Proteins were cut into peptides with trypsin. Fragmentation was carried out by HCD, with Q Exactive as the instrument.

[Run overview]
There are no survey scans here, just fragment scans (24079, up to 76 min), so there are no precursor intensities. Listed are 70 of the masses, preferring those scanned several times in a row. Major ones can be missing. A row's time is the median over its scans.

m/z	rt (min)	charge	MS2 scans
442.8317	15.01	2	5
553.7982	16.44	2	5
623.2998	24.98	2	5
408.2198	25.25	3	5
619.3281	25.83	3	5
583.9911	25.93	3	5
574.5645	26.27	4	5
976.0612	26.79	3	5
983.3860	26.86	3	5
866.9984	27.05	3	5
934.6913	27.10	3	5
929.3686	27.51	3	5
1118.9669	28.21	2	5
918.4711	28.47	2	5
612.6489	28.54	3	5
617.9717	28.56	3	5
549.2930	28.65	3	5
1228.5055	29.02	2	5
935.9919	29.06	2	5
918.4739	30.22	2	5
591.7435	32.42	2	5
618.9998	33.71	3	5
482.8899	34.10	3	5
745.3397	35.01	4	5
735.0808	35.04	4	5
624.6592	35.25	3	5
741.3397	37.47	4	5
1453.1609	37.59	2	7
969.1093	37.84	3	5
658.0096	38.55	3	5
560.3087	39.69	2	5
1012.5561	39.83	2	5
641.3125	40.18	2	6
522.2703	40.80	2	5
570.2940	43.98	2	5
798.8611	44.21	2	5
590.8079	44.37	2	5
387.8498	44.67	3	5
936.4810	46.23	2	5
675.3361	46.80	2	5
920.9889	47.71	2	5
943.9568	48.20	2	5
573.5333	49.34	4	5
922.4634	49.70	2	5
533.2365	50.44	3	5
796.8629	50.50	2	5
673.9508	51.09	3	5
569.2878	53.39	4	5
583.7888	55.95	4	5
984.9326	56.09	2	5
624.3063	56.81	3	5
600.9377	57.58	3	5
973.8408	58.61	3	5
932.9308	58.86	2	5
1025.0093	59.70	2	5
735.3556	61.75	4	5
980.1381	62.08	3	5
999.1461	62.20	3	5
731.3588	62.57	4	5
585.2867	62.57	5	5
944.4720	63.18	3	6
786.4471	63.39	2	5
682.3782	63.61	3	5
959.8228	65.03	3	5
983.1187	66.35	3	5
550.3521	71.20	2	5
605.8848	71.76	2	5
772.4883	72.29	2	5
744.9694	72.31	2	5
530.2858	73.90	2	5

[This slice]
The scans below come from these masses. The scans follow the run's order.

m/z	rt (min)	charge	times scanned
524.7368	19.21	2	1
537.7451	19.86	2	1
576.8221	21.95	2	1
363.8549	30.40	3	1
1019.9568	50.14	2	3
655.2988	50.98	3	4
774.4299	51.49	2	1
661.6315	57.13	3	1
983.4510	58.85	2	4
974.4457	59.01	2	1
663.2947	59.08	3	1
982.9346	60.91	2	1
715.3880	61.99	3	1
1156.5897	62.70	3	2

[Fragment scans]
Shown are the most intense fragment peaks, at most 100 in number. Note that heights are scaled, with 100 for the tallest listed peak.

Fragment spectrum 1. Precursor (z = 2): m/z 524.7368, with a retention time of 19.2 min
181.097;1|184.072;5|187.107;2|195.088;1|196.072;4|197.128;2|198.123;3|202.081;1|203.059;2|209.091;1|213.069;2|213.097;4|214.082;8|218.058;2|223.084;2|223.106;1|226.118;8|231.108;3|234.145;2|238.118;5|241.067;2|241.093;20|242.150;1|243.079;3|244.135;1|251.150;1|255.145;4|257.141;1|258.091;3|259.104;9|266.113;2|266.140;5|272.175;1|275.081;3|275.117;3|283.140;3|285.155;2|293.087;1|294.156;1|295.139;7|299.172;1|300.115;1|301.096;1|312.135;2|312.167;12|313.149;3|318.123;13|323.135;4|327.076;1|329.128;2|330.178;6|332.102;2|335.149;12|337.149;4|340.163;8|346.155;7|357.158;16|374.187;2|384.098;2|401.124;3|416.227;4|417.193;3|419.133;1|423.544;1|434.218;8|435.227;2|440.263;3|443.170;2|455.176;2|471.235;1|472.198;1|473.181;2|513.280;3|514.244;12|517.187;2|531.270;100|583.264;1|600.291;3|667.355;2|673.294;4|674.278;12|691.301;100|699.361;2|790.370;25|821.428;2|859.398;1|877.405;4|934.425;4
Best candidate: GGGSVC(cam)PVC(cam)R
Certainty: very strong, 99%
What each peak is:
- 184.072: GGS-H2O internal
- 187.107: SV internal
- 197.128: PV internal
- 202.081: GGS internal
- 231.108: a4
- 241.093: b4-H2O
- 258.091: C(cam)P internal
- 259.104: b4
- 318.123: y2-NH3
- 335.149: y2
- 340.163: b5-H2O
- 346.155: y5^2
- 357.158: VC(cam)P internal
- 417.193: y3-NH3
- 434.218: y3
- 514.244: y4-NH3
- 517.187: C(cam)PVC(cam) internal
- 531.270: y4
- 674.278: y5-NH3
- 691.301: y5
- 790.370: y6
- 859.398: y7-H2O
- 877.405: y7
- 934.425: y8

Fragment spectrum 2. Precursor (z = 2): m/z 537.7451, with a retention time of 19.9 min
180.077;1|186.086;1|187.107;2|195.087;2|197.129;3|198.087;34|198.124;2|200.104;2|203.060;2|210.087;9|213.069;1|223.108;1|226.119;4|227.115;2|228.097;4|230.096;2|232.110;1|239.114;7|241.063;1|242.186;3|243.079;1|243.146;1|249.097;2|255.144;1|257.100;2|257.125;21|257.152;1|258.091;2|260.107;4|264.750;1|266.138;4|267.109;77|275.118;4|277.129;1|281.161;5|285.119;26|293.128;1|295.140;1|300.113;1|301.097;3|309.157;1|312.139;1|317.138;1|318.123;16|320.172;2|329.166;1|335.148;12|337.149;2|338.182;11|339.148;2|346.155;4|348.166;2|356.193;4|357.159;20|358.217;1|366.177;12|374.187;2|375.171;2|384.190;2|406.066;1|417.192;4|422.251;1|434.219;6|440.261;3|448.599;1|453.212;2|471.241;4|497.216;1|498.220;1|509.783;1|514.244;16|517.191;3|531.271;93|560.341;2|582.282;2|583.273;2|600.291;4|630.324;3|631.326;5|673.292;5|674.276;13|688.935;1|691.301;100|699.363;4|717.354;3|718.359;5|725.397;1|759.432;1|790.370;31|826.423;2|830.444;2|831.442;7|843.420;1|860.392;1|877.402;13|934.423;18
Relative to scan 1, this peptide measures about 26.02 Da heavier. The peaks in common include scan 1's y2, y3, y4, y5, y5^2, y6, y7 and y8. Moved by the same mass: that scan's b4 to 285.119.
Best candidate: (+26)-GGGSVC(cam)PVC(cam)R
Certainty: strong, 90%
What each peak is:
- 180.077: b3-H2O
- 187.107: SV internal
- 197.129: PV internal
- 198.087: b3
- 230.096: C(cam)P-CO internal
- 232.110: VC(cam)-CO internal
- 257.125: a4
- 258.091: C(cam)P internal
- 260.107: VC(cam) internal
- 267.109: b4-H2O
- 285.119: b4
- 317.138: y2-H2O
- 318.123: y2-NH3
- 335.148: y2
- 346.155: y5^2
- 356.193: a5
- 357.159: VC(cam)P internal
- 366.177: b5-H2O
- 384.190: b5
- 417.192: y3-NH3
- 434.219: y3
- 514.244: y4-NH3
- 517.191: C(cam)PVC(cam) internal
- 531.271: y4
- 674.276: y5-NH3
- 691.301: y5
- 790.370: y6
- 877.402: y7
- 934.423: y8

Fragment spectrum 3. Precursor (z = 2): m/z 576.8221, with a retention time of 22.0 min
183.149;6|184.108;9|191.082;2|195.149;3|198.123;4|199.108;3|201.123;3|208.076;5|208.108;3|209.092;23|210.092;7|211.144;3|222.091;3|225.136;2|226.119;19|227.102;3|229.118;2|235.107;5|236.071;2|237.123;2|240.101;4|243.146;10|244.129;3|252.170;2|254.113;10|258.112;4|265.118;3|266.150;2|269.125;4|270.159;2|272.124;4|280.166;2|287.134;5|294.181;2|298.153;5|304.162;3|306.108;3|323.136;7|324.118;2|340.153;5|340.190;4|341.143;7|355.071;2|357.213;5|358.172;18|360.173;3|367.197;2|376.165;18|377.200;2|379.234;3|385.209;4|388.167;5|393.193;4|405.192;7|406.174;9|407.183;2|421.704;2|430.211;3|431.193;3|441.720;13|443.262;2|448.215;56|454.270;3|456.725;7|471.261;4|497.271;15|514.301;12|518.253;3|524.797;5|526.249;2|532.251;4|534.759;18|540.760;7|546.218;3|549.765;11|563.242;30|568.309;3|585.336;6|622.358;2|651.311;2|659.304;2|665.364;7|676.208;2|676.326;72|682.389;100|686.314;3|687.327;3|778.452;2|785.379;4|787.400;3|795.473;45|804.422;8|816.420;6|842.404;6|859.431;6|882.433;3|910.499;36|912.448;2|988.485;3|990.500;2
Best candidate: NKDLPAPIER
Certainty: very strong, 99%
What each peak is:
- 225.136: b2-H2O
- 226.119: b2-NH3
- 243.146: b2
- 266.150: PAP internal
- 287.134: y2-NH3
- 304.162: y2
- 341.143: b3-NH3
- 357.213: KDL internal
- 358.172: b3
- 379.234: LPAP internal
- 443.262: a4
- 454.270: KDLP internal
- 471.261: b4
- 497.271: y4-NH3
- 514.301: y4
- 568.309: b5
- 585.336: y5
- 665.364: y6-NH3
- 682.389: y6
- 778.452: y7-NH3
- 795.473: y7
- 910.499: y8

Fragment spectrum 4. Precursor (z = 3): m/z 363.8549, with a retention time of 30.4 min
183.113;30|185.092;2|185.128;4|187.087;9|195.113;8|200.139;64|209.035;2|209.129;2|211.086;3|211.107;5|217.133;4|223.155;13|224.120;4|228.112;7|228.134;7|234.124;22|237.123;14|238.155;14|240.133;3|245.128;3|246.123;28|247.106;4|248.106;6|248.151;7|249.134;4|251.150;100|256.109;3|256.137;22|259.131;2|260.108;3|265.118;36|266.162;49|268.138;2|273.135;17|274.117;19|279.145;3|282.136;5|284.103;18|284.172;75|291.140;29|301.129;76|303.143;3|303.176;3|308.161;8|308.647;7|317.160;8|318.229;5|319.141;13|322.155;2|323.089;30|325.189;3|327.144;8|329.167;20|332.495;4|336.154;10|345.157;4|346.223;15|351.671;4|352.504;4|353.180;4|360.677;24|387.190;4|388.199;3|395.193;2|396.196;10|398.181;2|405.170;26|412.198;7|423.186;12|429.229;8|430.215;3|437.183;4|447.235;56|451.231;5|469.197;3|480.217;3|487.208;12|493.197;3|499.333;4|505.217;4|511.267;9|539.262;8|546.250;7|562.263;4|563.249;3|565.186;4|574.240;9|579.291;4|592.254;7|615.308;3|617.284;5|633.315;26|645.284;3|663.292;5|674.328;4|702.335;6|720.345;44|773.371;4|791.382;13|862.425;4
Best candidate: NLAASWYHK
Certainty: very strong, 99%
What each peak is:
- 200.139: a2
- 211.107: b2-NH3
- 224.120: y3^2
- 228.134: b2
- 266.162: y2-H2O
- 284.172: y2
- 308.647: y4-NH3^2
- 317.160: y4^2
- 327.144: ASW-H2O internal
- 345.157: ASW internal
- 351.671: y5-H2O^2
- 353.180: b4-NH3
- 360.677: y5^2
- 387.190: y6-H2O^2
- 396.196: y6^2
- 437.183: SWY internal
- 447.235: y3
- 487.208: WYH internal
- 574.240: SWYH internal
- 615.308: y4-H2O
- 633.315: y4
- 702.335: y5-H2O
- 720.345: y5
- 773.371: y6-H2O
- 791.382: y6
- 862.425: y7

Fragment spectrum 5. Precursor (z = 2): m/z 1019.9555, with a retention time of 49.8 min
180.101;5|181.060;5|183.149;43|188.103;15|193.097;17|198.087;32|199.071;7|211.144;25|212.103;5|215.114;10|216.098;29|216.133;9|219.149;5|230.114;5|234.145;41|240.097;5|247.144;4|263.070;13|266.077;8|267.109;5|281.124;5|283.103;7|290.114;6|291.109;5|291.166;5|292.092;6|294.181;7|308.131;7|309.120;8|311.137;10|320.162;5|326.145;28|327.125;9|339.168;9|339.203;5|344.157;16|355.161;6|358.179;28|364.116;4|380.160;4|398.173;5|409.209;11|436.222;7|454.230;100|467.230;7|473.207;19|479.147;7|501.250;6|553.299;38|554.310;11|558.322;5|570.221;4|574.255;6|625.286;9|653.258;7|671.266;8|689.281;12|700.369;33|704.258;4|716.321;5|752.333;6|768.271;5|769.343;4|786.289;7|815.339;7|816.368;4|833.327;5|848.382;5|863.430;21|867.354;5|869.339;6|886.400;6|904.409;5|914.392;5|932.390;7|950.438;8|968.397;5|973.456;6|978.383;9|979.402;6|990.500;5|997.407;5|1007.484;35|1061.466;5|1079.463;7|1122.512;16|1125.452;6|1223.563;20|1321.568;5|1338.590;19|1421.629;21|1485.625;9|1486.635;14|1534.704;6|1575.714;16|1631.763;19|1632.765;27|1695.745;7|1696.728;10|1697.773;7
Best candidate: no reliable match

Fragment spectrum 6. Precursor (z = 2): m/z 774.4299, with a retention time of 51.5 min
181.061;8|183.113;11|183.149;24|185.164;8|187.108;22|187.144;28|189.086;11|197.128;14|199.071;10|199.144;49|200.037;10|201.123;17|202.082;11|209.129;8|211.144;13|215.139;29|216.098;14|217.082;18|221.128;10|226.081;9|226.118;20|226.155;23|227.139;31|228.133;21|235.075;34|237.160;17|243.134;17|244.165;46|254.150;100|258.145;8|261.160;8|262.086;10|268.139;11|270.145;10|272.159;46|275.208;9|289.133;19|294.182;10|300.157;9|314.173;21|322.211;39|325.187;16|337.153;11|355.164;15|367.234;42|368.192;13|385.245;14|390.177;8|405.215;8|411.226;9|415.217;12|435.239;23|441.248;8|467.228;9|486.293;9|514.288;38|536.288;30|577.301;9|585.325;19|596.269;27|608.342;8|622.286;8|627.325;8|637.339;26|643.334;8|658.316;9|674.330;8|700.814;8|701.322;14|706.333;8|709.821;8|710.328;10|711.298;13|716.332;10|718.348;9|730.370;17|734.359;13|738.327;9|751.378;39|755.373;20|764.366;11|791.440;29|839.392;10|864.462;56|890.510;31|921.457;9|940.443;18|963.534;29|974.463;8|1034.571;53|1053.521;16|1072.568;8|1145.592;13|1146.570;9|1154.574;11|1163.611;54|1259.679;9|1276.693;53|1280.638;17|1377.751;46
Best candidate: (cam)-ITLEAVLNTTC(cam)KK
Certainty: strong, 90%
What each peak is:
- 187.144: TL-CO internal
- 197.128: TL-H2O internal
- 215.139: TL internal
- 216.098: NT internal
- 228.133: LN internal
- 243.134: LE internal
- 244.165: a2
- 254.150: b2-H2O
- 262.086: TC(cam) internal
- 272.159: b2
- 275.208: y2
- 289.133: C(cam)K internal
- 300.157: EAV internal
- 314.173: LEA internal
- 367.234: b3-H2O
- 385.245: b3
- 415.217: TLEA internal
- 435.239: y3
- 486.293: a4
- 514.288: b4
- 536.288: y4
- 585.325: b5
- 637.339: y5
- 734.359: y6-NH3
- 751.378: y6
- 864.462: y7
- 963.534: y8
- 1034.571: y9
- 1145.592: y10-H2O
- 1163.611: y10
- 1259.679: y11-NH3
- 1276.693: y11
- 1377.751: y12

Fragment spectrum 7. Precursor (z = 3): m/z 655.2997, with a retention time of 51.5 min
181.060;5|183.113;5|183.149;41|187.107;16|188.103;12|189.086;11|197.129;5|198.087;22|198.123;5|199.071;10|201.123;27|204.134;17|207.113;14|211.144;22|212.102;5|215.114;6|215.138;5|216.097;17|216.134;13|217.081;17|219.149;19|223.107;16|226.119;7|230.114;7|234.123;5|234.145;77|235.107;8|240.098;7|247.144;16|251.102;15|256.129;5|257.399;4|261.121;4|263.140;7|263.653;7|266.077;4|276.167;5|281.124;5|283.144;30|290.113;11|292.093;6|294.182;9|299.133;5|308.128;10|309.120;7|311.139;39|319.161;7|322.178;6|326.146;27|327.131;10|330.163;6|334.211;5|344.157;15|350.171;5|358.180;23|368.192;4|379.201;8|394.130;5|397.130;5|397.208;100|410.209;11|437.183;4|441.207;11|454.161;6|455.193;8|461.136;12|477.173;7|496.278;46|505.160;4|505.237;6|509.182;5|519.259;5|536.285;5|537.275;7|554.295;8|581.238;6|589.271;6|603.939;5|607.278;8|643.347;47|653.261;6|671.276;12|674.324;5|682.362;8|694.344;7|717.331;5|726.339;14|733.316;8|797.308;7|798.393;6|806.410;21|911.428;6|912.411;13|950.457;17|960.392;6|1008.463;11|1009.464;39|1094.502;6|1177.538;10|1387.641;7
Best candidate: not identified

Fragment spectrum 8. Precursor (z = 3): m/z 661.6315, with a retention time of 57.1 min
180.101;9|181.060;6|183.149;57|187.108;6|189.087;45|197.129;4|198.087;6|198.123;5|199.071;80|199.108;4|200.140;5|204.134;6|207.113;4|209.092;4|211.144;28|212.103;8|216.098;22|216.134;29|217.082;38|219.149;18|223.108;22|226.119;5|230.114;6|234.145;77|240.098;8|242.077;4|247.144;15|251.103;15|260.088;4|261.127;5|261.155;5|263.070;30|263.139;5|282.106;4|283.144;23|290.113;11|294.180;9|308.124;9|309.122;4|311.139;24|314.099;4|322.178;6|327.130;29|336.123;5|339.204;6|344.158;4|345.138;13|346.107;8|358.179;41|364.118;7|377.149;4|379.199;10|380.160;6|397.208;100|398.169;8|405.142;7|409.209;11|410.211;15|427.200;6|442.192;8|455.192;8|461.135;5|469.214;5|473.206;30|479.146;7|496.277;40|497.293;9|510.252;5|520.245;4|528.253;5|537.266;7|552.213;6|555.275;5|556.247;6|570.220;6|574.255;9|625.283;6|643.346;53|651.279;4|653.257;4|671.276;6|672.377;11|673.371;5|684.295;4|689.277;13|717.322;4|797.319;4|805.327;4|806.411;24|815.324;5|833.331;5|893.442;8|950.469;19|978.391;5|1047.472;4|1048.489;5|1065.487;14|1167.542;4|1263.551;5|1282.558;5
Best candidate: N(deam)TQPIM(ox)DTDGSYFVYSK
Certainty: weak, 60%
Not ruled out: NTQ(deam)PIM(ox)DTDGSYFVYSK, very weak, 35%
Too few site-determining ions to place the modification firmly.
What each peak is for the first candidate:
- 183.149: PI-CO internal
- 189.087: a2
- 198.123: QP-CO internal
- 199.071: b2-H2O
- 199.108: y3^2
- 211.144: PI internal
- 212.103: TQ-H2O internal
- 216.134: y2-H2O
- 217.082: b2
- 219.149: FV-CO internal
- 223.108: SY-CO internal
- 226.119: QP internal
- 230.114: TQ internal
- 234.145: y2
- 242.077: DGS-H2O internal
- 247.144: FV internal
- 251.103: SY internal
- 260.088: DGS internal
- 261.127: IM(ox) internal
- 263.070: M(ox)D internal
- 263.139: VY internal
- 283.144: YF-CO internal
- 290.113: GSY-H2O internal
- 308.124: GSY internal
- 311.139: YF internal
- 322.178: y5^2
- 327.130: b3-H2O
- 339.204: QPI internal
- 345.138: b3
- 346.107: M(ox)DT-H2O internal
- 358.179: PIM(ox) internal
- 364.118: M(ox)DT internal
- 379.199: y3-H2O
- 380.160: SYF-H2O internal
- 397.208: y3
- 398.169: SYF internal
- 410.211: YFV internal
- 442.192: b4
- 455.192: GSYF internal
- 473.206: PIM(ox)D internal
- 479.146: M(ox)DTD internal
- 496.277: y4
- 537.266: b5-H2O
- 555.275: b5
- 574.255: PIM(ox)DT internal
- 643.346: y5
- 684.295: b6-H2O
- 689.277: PIM(ox)DTD internal
- 806.411: y6
- 893.442: y7
- 950.469: y8
- 1047.472: y9-H2O
- 1065.487: y9
- 1263.551: y11-H2O

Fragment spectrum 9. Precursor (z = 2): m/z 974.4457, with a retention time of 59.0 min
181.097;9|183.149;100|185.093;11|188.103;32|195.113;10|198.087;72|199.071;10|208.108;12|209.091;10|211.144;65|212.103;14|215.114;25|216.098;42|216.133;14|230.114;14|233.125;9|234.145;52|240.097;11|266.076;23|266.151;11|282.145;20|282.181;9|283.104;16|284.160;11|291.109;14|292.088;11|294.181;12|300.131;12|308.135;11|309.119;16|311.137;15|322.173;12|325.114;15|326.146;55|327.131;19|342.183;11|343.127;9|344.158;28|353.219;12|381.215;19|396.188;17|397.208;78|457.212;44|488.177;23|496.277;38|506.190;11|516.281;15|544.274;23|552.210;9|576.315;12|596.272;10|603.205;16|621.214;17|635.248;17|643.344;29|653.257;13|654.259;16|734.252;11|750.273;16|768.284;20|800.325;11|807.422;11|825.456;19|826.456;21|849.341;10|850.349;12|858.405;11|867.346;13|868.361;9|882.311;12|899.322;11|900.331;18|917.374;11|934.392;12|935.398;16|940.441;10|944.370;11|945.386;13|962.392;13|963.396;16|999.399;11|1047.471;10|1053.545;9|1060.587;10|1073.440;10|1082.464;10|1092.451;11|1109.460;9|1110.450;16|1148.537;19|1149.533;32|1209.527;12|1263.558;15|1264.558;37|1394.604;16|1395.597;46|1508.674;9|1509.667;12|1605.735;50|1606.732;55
Best candidate: NTQPIMDTD(-h2o)GSYFVYSK
Certainty: weak, 50%
Not ruled out: NTQPIMDTDGS(-h2o)YFVYSK, very weak, 35%
Too few site-determining ions to place the modification firmly.
What each peak is for the first candidate:
- 188.103: a2
- 198.087: b2-H2O
- 199.071: b2-NH3
- 216.098: b2
- 216.133: y2-H2O
- 234.145: y2
- 326.146: b3-H2O
- 327.131: b3-NH3
- 342.183: PIM internal
- 343.127: TD(-h2o)GS internal
- 344.158: b3
- 397.208: y3
- 457.212: PIMD internal
- 496.277: y4
- 643.344: y5
- 1047.471: y9
- 1148.537: y10
- 1263.558: y11
- 1394.604: y12

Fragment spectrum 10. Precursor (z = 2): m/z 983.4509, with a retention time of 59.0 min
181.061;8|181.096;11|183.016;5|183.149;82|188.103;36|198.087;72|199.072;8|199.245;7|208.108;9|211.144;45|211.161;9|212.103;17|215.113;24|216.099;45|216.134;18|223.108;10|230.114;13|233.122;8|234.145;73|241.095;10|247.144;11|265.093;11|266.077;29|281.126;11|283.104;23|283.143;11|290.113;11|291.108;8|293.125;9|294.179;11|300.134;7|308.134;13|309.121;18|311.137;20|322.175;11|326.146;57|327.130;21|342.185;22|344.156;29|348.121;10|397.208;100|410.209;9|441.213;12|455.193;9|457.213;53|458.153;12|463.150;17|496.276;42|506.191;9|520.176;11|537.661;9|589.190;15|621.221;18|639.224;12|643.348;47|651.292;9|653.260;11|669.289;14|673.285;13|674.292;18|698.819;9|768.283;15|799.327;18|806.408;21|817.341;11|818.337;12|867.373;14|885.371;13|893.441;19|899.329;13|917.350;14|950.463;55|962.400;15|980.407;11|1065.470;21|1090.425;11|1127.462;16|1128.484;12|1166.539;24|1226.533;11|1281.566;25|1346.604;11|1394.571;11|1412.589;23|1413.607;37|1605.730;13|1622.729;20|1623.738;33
Best candidate: NTQPIMDTDGSYFVYSK
Certainty: very strong, 99%
What each peak is:
- 183.149: PI-CO internal
- 188.103: a2
- 198.087: b2-H2O
- 199.072: b2-NH3
- 211.144: PI internal
- 212.103: TQ-H2O internal
- 216.099: b2
- 216.134: y2-H2O
- 230.114: TQ internal
- 234.145: y2
- 247.144: FV internal
- 283.143: YF-CO internal
- 311.137: YF internal
- 326.146: b3-H2O
- 327.130: b3-NH3
- 342.185: PIM internal
- 344.156: b3
- 348.121: MDT internal
- 397.208: y3
- 410.209: YFV internal
- 441.213: b4
- 455.193: GSYF internal
- 457.213: PIMD internal
- 463.150: MDTD internal
- 496.276: y4
- 643.348: y5
- 673.285: PIMDTD internal
- 806.408: y6
- 893.441: y7
- 950.463: y8
- 1166.539: y10
- 1281.566: y11
- 1412.589: y12
- 1605.730: y14-NH3
- 1622.729: y14
- 1623.738: y14 iso1

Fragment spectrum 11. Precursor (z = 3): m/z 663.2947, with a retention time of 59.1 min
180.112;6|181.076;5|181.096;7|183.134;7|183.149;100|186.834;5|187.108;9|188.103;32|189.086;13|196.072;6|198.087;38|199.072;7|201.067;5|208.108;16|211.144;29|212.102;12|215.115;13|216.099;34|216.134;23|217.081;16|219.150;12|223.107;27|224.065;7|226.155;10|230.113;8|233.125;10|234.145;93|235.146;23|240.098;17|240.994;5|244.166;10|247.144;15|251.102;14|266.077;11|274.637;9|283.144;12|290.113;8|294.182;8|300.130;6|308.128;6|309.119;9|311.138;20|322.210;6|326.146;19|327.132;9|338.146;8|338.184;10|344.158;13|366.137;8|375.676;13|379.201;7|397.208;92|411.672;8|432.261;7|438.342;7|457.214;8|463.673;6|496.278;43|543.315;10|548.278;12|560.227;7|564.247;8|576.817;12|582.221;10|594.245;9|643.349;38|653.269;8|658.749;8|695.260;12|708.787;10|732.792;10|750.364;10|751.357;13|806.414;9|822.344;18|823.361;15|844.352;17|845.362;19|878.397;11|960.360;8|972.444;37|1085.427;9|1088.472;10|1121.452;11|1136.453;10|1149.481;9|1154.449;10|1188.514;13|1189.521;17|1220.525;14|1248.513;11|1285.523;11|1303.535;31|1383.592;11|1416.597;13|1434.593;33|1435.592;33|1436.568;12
Compared with scan 10, the neutral mass is about 21.98 Da heavier. Recurring here: scan 10's b2, b3, y2, y3, y4, y5 and y6. Shifted by that mass: scan 10's y11 to 1303.535, y12 to 1434.593.
Best candidate: NTQPIMDTDGSYFVYSK with a sodium ion in place of a proton (+21.982 Da); the site is not settled
Certainty: strong, 90%
What each peak is:
- 188.103: a2
- 198.087: b2-H2O
- 199.072: b2-NH3
- 216.099: b2
- 216.134: y2-H2O
- 234.145: y2
- 326.146: b3-H2O
- 327.132: b3-NH3
- 344.158: b3
- 379.201: y3-H2O
- 397.208: y3
- 496.278: y4
- 643.349: y5
- 708.787: y12-H2O^2
- 806.414: y6
- 822.344: b7
- 1303.535: y11
- 1434.593: y12
- 1435.592: y12 iso1

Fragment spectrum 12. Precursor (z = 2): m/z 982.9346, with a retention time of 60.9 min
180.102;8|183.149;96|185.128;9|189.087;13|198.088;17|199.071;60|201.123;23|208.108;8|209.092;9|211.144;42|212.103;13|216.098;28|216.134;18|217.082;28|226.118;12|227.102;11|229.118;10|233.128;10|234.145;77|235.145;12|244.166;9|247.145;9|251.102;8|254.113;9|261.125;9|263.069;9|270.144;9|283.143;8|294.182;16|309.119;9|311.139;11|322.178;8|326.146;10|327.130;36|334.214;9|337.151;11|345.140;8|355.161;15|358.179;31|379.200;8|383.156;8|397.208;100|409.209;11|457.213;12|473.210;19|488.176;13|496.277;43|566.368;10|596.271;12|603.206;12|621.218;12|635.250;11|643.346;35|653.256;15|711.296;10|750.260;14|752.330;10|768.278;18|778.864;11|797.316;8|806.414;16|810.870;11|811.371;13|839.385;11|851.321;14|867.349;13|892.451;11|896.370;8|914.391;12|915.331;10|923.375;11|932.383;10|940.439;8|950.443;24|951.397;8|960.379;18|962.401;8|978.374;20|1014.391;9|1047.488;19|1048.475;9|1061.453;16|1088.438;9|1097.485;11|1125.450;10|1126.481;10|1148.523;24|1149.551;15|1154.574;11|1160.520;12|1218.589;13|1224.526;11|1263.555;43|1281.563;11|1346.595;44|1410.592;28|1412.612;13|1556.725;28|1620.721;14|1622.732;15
Best candidate: none found

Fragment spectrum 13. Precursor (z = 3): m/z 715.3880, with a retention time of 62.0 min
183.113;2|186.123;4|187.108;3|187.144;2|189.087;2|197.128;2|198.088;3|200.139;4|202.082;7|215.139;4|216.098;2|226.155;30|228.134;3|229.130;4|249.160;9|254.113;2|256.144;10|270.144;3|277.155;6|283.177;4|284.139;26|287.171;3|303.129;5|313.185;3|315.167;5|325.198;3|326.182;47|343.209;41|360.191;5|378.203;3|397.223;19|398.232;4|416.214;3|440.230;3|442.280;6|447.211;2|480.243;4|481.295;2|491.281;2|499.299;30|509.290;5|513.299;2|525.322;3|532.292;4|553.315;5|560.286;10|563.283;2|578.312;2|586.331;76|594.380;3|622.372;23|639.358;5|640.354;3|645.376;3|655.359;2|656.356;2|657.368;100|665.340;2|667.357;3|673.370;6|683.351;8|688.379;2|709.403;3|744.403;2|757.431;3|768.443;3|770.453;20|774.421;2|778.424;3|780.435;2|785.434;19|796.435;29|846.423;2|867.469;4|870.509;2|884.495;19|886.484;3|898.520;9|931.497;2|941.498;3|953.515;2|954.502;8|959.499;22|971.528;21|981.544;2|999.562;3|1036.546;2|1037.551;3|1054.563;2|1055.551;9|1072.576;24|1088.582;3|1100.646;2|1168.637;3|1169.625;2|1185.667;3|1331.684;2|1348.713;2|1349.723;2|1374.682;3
Best candidate: SSPKPWIYLTSNLASGVPAR
Certainty: very strong, 99%
What each peak is:
- 187.144: LT-CO internal
- 189.087: TS internal
- 197.128: VP internal
- 198.088: ASG-H2O internal
- 200.139: NL-CO internal
- 202.082: SN internal
- 215.139: LT internal
- 216.098: ASG internal
- 226.155: PK internal
- 228.134: NL internal
- 229.130: y2-NH3
- 249.160: IY-CO internal
- 254.113: b3-H2O
- 256.144: PW-CO internal
- 277.155: IY internal
- 284.139: PW internal
- 303.129: TSN internal
- 313.185: SPK internal
- 315.167: SNL internal
- 325.198: y3-H2O
- 326.182: y3-NH3
- 343.209: y3
- 360.191: YLT-H2O internal
- 378.203: YLT internal
- 397.223: PWI internal
- 416.214: LTSN internal
- 442.280: y4
- 480.243: b5-NH3
- 499.299: y5
- 509.290: PKPW internal
- 525.322: KPWI internal
- 560.286: PWIY internal
- 578.312: b10-H2O^2
- 586.331: y6
- 622.372: PKPWI internal
- 639.358: y7-H2O
- 655.359: a6
- 657.368: y7
- 665.340: b6-H2O
- 673.370: PWIYL internal
- 683.351: b6
- 744.403: b13^2
- 768.443: a7
- 770.453: y8
- 774.421: PWIYLT internal
- 778.424: b7-H2O
- 785.434: PKPWIY internal
- 796.435: b7
- 867.469: y9-NH3
- 884.495: y9
- 953.515: y10-H2O
- 954.502: y10-NH3
- 959.499: b8
- 971.528: y10
- 1054.563: b9-H2O
- 1055.551: b9-NH3
- 1072.576: b9
- 1168.637: y12-NH3
- 1185.667: y12
- 1331.684: y13-NH3
- 1348.713: y13
- 1349.723: y13 iso1

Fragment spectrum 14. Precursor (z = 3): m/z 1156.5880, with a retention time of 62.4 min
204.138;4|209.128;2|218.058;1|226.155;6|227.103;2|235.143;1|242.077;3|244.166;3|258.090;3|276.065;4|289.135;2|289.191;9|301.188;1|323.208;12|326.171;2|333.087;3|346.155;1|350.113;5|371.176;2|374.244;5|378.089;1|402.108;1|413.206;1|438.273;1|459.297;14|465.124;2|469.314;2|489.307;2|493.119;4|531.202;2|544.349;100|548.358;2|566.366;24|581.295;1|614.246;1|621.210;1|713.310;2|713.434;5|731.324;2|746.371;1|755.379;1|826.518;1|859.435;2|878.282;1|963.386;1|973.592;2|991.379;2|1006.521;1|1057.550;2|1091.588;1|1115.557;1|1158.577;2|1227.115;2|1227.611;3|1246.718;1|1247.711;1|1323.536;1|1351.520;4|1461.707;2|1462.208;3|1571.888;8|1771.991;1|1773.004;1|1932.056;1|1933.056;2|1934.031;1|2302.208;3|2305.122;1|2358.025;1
Best candidate: VDGEAFAGGSAKGTQLVLGSN(deam)RM(ox)IPGFEDGLVGAK at M+2
Certainty: weak, 40%
Not ruled out: VDGEAFAGGSAKGTQ(deam)LVLGSNRM(ox)IPGFEDGLVGAK at M+2, very weak, 10%; FLQPM(ox)IDGRFFGTMALTEPHAGSSLSDIRTR, very weak, 10%; VDGEAFAGGSAKGTQLVLGSNRM(ox)IPGFEDGLVGAK at M+3, very weak, 5%
What each peak is for the first candidate:
- 244.166: y5^2
- 374.244: y4
- 544.349: y6
- 1461.707: b29^2
- 1462.208: b29^2 iso1
- 2302.208: y22-NH3

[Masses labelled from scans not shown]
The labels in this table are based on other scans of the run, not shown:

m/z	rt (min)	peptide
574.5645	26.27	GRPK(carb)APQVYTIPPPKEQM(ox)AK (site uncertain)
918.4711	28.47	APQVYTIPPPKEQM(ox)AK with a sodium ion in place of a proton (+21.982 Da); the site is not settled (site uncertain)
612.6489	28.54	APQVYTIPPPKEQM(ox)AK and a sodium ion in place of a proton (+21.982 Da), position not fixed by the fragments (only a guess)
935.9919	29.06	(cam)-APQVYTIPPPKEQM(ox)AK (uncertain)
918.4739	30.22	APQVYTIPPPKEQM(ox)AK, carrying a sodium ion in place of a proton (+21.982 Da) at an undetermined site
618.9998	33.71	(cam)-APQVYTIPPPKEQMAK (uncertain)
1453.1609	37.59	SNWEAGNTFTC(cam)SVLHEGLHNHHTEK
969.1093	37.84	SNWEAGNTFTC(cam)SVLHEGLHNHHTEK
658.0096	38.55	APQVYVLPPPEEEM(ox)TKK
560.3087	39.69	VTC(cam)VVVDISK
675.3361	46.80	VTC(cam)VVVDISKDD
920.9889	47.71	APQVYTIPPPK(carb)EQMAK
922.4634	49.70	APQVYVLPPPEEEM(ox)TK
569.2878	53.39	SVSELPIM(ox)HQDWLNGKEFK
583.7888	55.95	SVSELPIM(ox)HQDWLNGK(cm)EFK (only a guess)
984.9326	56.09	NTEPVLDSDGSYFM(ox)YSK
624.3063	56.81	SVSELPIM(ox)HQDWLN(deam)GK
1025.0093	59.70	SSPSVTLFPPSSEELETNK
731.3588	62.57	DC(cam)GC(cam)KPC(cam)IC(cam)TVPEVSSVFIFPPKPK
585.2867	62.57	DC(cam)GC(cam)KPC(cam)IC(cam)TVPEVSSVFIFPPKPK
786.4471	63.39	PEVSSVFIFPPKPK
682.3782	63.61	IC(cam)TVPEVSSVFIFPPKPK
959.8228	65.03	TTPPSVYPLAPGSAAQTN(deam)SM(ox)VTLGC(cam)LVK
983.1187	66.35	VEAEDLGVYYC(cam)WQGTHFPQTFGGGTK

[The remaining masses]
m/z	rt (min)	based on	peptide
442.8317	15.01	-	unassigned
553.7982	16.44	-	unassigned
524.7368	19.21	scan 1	GGGSVC(cam)PVC(cam)R
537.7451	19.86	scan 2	(+26)-GGGSVC(cam)PVC(cam)R
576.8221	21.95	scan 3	NKDLPAPIER
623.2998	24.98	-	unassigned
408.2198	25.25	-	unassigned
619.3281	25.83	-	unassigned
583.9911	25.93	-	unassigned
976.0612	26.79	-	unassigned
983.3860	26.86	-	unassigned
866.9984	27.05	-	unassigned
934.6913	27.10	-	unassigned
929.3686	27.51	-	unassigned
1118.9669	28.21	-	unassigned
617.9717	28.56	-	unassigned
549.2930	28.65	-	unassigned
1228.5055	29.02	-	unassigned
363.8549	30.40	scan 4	NLAASWYHK
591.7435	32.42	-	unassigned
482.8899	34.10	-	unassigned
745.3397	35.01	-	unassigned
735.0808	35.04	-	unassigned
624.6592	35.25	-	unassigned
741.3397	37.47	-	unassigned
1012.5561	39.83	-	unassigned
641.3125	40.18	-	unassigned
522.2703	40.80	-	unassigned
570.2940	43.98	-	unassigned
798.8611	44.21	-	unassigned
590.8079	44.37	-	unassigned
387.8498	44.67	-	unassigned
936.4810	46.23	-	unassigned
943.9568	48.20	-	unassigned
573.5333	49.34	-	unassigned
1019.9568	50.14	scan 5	unassigned
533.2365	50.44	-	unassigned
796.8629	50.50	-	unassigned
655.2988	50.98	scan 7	unassigned
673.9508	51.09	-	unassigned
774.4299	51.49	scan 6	(cam)-ITLEAVLNTTC(cam)KK
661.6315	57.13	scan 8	N(deam)TQPIM(ox)DTDGSYFVYSK (site uncertain)
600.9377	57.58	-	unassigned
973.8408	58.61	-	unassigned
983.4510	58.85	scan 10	NTQPIMDTDGSYFVYSK
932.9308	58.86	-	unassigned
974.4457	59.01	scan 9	NTQPIMDTD(-h2o)GSYFVYSK (site uncertain)
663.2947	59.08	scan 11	NTQPIMDTDGSYFVYSK + a sodium ion in place of a proton (+21.982 Da) (site open)
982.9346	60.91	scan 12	unassigned
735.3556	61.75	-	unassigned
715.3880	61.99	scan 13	SSPKPWIYLTSNLASGVPAR
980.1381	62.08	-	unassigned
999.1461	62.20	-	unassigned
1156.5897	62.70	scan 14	VDGEAFAGGSAKGTQLVLGSN(deam)RM(ox)IPGFEDGLVGAK at M+2 (only a guess)
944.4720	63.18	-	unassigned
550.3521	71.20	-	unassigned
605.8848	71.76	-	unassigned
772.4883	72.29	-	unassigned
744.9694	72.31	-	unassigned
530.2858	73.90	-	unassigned